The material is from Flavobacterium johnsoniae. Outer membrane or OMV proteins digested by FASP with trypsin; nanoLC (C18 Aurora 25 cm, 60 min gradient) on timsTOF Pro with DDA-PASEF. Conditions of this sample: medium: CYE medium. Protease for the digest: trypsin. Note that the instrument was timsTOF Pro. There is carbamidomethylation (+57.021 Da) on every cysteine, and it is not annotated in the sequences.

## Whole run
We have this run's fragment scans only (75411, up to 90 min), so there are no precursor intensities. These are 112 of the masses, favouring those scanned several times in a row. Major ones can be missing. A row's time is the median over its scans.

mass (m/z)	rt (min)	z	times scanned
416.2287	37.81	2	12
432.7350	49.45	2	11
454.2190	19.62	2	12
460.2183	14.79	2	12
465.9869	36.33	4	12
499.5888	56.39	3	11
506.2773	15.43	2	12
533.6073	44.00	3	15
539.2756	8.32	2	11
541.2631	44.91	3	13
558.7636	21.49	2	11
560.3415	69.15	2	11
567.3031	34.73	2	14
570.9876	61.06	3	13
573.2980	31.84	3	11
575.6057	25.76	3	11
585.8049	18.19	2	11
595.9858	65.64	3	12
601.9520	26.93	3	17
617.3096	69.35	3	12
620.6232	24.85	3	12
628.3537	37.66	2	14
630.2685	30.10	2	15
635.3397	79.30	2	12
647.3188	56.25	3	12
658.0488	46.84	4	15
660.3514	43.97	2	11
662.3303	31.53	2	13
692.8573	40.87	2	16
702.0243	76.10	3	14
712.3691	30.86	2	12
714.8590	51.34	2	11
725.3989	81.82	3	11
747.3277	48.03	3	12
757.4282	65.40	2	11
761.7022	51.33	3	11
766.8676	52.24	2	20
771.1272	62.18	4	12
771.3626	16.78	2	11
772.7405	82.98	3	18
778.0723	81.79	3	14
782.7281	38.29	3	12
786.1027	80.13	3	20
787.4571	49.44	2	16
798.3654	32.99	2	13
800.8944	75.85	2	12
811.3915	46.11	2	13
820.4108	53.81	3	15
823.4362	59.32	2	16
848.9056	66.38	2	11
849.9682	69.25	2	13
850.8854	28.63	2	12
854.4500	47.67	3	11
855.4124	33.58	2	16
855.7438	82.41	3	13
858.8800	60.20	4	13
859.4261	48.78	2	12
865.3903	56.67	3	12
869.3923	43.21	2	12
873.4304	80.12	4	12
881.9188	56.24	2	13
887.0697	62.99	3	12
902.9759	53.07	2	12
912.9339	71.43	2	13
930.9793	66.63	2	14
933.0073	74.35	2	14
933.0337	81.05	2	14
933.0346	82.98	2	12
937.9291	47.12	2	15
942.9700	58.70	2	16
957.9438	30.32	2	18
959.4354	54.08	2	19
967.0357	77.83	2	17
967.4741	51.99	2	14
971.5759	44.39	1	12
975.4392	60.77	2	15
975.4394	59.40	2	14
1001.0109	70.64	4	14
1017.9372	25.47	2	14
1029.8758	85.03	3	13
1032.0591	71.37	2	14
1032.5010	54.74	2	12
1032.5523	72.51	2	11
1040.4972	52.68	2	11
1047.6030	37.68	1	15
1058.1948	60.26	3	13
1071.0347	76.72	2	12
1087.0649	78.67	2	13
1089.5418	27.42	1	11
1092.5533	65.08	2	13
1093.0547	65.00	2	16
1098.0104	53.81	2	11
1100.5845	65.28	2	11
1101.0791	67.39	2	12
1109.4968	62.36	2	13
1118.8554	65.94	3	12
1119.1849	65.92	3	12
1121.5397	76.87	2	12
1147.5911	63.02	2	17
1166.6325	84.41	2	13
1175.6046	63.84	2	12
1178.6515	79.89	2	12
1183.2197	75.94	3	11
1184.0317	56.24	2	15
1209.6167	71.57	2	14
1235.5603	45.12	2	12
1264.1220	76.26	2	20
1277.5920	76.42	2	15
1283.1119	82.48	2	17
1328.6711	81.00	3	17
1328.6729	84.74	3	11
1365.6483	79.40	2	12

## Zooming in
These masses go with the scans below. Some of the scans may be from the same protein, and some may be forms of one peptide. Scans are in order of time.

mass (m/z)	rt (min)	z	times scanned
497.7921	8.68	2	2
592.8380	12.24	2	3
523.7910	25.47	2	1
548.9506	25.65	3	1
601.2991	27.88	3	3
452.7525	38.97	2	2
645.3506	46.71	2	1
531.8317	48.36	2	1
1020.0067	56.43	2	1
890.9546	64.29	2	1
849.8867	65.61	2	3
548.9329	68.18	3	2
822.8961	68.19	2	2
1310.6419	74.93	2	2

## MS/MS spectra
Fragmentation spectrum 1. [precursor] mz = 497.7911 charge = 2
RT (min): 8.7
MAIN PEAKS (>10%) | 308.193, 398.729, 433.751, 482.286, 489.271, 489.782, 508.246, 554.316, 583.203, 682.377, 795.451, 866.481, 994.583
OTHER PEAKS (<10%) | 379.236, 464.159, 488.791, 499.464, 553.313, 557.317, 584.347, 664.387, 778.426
Likeliest peptide: KALEAAVHR
Chance of being right: 0.99
Fragment ions: 482.286 y4 | 553.313 y5 | 795.451 y7 | 866.481 y8 | 433.751 y8++ | 584.347 b6 | 778.426 y7-NH3 | 488.791 parent-H2O++ | 489.271 parent-NH3++ | 994.583 parent

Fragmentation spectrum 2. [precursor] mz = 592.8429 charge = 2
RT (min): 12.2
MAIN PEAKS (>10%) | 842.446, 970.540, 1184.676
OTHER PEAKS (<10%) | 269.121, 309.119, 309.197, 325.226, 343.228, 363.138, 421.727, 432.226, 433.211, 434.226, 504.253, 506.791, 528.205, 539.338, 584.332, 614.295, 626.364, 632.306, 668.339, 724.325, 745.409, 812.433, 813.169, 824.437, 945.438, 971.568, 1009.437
Likeliest peptide: TLKPIQASGNR
Chance of being right: 0.99
Fragment ions: 433.211 y4 | 504.253 y5 | 632.306 y6 | 745.409 y7 | 842.446 y8 | 421.727 y8++ | 970.540 y9 | 343.228 b3 | 614.295 y6-H2O | 824.437 y8-H2O | 325.226 b3-H2O | 584.332 parent-NH3++ | 1184.676 parent

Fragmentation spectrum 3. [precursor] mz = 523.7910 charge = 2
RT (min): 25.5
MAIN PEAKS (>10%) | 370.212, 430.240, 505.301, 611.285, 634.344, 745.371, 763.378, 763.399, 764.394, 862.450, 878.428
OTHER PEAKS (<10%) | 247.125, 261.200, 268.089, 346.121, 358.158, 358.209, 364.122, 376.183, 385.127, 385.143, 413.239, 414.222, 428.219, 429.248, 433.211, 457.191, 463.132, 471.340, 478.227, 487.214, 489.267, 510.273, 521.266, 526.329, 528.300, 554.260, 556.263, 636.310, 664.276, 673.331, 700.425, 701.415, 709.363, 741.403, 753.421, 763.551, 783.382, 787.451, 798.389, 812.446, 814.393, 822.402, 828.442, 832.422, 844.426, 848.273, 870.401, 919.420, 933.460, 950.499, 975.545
Likeliest peptide: AIVEEGSITK
Chance of being right: 0.99
Fragment ions: 505.301 y5 | 634.344 y6 | 763.378 y7 | 862.450 y8 | 975.545 y9 | 413.239 b4 | 745.371 y7-H2O | 844.426 y8-H2O

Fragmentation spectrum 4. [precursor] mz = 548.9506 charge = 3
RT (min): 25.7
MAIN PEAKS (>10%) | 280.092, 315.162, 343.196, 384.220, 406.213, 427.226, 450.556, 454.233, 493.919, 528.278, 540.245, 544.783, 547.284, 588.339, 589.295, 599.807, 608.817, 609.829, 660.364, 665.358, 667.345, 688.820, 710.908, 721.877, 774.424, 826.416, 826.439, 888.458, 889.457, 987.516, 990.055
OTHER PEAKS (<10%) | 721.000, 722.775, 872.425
Likeliest peptide: no confident match

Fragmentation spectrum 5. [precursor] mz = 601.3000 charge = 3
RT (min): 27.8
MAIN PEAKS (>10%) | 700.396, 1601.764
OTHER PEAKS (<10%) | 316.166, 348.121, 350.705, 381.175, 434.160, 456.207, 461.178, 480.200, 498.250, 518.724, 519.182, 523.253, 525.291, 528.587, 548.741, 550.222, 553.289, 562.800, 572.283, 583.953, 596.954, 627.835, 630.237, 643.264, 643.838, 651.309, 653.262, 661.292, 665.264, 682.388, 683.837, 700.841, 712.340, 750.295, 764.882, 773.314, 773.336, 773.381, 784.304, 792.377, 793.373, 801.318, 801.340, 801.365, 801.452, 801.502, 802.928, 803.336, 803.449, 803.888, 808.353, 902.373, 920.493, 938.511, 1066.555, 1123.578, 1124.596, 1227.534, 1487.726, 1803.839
Likeliest peptide: none found

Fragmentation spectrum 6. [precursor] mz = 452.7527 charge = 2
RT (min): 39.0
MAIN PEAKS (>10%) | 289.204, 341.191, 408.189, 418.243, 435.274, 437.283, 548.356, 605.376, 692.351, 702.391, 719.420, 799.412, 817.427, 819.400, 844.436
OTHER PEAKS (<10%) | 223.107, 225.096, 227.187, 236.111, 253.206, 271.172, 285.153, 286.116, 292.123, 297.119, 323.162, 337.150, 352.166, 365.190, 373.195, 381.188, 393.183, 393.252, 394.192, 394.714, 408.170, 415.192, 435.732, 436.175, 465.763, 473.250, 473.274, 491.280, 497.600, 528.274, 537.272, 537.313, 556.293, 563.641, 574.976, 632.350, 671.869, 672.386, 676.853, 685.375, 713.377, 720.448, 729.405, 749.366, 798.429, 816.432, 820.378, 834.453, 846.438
Likeliest peptide: ANNGLFIR
Chance of being right: 0.99
Fragment ions: 435.274 y3 | 548.356 y4 | 605.376 y5 | 719.420 y6 | 271.172 y2-NH3 | 418.243 y3-NH3 | 702.391 y6-NH3 | 816.432 y7-NH3 | 286.116 int NNG

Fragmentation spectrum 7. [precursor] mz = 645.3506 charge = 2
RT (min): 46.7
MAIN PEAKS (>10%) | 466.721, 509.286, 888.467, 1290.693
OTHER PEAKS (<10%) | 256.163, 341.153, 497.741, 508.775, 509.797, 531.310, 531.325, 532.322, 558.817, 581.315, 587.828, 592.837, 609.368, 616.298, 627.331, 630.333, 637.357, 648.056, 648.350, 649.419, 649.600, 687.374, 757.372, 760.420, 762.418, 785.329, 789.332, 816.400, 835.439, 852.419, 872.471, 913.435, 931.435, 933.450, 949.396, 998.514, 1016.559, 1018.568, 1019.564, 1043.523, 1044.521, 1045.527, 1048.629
Likeliest peptide: SSVKEDLGDLVK
Chance of being right: 0.90
Fragment ions: 531.310 y5 | 888.467 y8 | 1016.559 y9 | 508.775 y9++ | 816.400 b8 | 931.435 b9 | 1044.521 b10 | 592.837 y11-H2O++ | 913.435 b9-H2O

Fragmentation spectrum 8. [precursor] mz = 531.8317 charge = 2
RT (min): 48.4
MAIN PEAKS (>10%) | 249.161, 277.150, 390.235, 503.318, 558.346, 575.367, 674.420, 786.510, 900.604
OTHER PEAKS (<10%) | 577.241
Likeliest peptide: YLLVALKDK
Chance of being right: 0.90
Fragment ions: 503.318 y4 | 786.510 y7 | 277.150 b2 | 390.235 b3 | 249.161 a2

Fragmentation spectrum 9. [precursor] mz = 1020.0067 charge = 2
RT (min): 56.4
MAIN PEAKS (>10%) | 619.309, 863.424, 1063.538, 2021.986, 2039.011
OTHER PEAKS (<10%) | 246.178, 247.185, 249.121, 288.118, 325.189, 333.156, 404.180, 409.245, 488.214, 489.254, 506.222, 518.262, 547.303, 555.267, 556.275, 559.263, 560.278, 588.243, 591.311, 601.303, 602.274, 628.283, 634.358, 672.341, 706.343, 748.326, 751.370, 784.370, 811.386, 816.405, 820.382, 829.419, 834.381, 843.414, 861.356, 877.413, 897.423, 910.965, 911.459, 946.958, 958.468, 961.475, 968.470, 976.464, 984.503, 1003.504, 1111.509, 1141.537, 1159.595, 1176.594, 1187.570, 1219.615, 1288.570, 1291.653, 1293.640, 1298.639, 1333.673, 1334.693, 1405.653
Likeliest peptide: AFTGEISNGVTVNDPQYVK
Chance of being right: 0.99
Fragment ions: 246.178 y2 | 409.245 y3 | 634.358 y5 | 863.424 y7 | 1063.538 y9 | 1219.615 y11 | 1333.673 y12 | 910.965 y17++ | 984.503 y18++ | 506.222 b5 | 619.309 b6 | 706.343 b7 | 820.382 b8 | 877.413 b9 | 976.464 b10 | 1176.594 b12 | 1405.653 b14 | 488.214 b5-H2O | 601.303 b6-H2O | 958.468 b10-H2O | 591.311 a6 | 2039.011 parent | 288.118 int TGE | 911.459 y17++ isotope

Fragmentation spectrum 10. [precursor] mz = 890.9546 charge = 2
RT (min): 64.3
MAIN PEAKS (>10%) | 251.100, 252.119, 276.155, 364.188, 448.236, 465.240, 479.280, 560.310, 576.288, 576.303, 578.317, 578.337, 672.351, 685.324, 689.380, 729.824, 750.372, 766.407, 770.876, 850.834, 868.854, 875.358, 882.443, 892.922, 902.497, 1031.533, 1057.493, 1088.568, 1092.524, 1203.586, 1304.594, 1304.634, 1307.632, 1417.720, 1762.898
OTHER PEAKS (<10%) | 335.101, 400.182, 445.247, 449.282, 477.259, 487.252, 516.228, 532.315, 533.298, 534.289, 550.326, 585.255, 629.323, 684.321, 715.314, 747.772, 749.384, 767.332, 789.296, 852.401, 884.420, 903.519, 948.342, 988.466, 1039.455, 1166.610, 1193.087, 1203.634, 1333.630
Likeliest peptide: SYILTDGENVIQTAEK
Chance of being right: 0.99
Fragment ions: 276.155 y2 | 448.236 y4 | 576.303 y5 | 689.380 y6 | 902.497 y8 | 1031.533 y9 | 1088.568 y10 | 1203.586 y11 | 1304.634 y12 | 1417.720 y13 | 251.100 b2 | 364.188 b3 | 578.317 b5 | 750.372 b7 | 1092.524 b10 | 672.351 y6-NH3 | 560.310 b5-H2O | 550.326 a5 | 882.443 parent-NH3++ | 400.182 int GENV

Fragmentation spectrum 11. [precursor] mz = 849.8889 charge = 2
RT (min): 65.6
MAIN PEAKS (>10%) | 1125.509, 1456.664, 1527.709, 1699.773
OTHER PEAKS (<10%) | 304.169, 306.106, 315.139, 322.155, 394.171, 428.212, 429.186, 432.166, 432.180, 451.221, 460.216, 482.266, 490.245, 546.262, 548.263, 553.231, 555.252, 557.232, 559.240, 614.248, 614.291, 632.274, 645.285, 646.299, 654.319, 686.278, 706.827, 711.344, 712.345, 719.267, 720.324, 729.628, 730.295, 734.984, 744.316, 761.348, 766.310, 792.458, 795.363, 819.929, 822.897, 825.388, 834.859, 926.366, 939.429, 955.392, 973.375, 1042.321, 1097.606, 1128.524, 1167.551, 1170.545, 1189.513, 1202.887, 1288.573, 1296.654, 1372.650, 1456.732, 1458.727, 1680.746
Likeliest peptide: no reliable match

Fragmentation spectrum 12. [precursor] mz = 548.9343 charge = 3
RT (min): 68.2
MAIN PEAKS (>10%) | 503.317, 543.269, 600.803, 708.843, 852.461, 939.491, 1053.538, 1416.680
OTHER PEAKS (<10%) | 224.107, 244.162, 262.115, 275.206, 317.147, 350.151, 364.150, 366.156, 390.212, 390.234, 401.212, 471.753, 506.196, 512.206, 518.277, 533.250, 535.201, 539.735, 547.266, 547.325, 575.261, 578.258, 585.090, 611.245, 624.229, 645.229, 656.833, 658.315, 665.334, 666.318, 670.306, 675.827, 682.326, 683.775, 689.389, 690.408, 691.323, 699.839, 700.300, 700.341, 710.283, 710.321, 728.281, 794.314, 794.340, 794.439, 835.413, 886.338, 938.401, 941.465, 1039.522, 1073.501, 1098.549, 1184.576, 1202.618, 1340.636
Likeliest peptide: DLSEFNSYWLDKK
Chance of being right: 0.99
Fragment ions: 275.206 y2 | 390.234 y3 | 503.317 y4 | 689.389 y5 | 852.461 y6 | 939.491 y7 | 1053.538 y8 | 600.803 y9++ | 665.334 y10++ | 1416.680 y11 | 708.843 y11++ | 518.277 y8-H2O++ | 699.839 y11-H2O++ | 700.341 y11-NH3++ | 938.401 b8-H2O | 543.269 parent-NH3+++ | 350.151 int YW | 364.150 int SEF | 578.258 int YWLD

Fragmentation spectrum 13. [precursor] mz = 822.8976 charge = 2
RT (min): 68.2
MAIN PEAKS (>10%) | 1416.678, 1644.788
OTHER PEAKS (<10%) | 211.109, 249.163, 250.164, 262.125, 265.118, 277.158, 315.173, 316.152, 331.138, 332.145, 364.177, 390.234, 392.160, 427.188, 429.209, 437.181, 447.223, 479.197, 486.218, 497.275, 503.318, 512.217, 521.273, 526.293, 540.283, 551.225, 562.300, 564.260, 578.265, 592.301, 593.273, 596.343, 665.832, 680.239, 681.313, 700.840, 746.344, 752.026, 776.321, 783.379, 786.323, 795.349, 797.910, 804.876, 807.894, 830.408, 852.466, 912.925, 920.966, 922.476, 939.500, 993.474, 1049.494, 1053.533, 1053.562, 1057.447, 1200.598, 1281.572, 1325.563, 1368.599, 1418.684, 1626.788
The same neutral mass as scan 12, in a different charge state and at about the same time. Shared peaks include scan 12's y3, y4, y6, y7, y8 and y11.
Likeliest peptide: DLSEFNSYWLDKK
Chance of being right: 0.99
Fragment ions: 390.234 y3 | 503.318 y4 | 852.466 y6 | 939.500 y7 | 1053.533 y8 | 1200.598 y9 | 1416.678 y11 | 316.152 b3 | 922.476 y7-NH3 | 592.301 y9-NH3++ | 211.109 b2-H2O | 427.188 b4-H2O | 776.321 b7-NH3 | 1644.788 parent | 437.181 int SYW | 512.217 int FNSY | 551.225 int NSYW

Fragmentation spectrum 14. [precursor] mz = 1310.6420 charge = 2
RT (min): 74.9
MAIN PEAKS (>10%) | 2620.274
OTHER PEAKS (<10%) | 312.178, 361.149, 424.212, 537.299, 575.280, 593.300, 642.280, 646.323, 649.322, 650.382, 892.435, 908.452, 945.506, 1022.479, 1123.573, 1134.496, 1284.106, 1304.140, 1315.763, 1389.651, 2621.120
Likeliest peptide: YNTLTNTVDETDLNGGYVLLNYK
Chance of being right: 0.60
Not ruled out: anything else 0.40
Fragment ions: 424.212 y3 | 537.299 y4 | 650.382 y5 | 593.300 b5 | 1022.479 b9 | 1123.573 y10-NH3 | 361.149 b3-H2O | 575.280 b5-H2O | 1134.496 b10-NH3 | 2620.274 parent

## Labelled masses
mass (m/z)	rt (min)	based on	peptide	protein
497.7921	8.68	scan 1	KALEAAVHR	asparagine synthase (glutamine-hydrolyzing) (A0A1M5PQH6)
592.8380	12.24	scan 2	TLKPIQASGNR	Hypothetical lipoprotein (A5FM71)
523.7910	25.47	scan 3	AIVEEGSITK	LysR family transcriptional regulator, regulator for metE and metH (A0A1M5RAV1)
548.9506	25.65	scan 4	no label	-
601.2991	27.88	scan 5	no label	-
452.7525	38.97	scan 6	ANNGLFIR	Phosphate-selective porin O and P (A0A1M7EWZ4)
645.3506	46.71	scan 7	SSVKEDLGDLVK	Sugar (Glycoside-Pentoside-Hexuronide) transporter (A0A1M5W2C2)
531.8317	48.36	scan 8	YLLVALKDK	Hypothetical lipoprotein (A5FM71)
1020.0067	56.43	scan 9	AFTGEISNGVTVNDPQYVK	Phosphate-selective porin O and P (A0A1M7EWZ4)
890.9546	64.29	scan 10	SYILTDGENVIQTAEK	Nucleotidyl transferase (A5FN27)
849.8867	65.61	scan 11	no label	-
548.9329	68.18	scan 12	DLSEFNSYWLDKK	Nucleotidyl transferase (A5FN27)
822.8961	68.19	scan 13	DLSEFNSYWLDKK	Nucleotidyl transferase (A5FN27)
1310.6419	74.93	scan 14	YNTLTNTVDETDLNGGYVLLNYK (uncertain)	Phosphate-selective porin O and P (A0A1M7EWZ4), if the peptide is right

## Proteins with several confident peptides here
- Scans 2 and 8: 2 peptides of Hypothetical lipoprotein (Fjoh_0663, A5FM71). These scans cover residues 202-210 and 251-261 of its 562 residues.
- Scans 6 and 9: 2 peptides of Phosphate-selective porin O and P (SAMN05444388_11164, A0A1M7EWZ4). These scans cover residues 100-107 and 279-297 of its 431 residues. Scan 14 may belong here too.
- Scans 10, 12 and 13: 2 peptides of Nucleotidyl transferase (Fjoh_0349, A5FN27). These scans cover residues 117-129 and 145-160 of its 240 residues.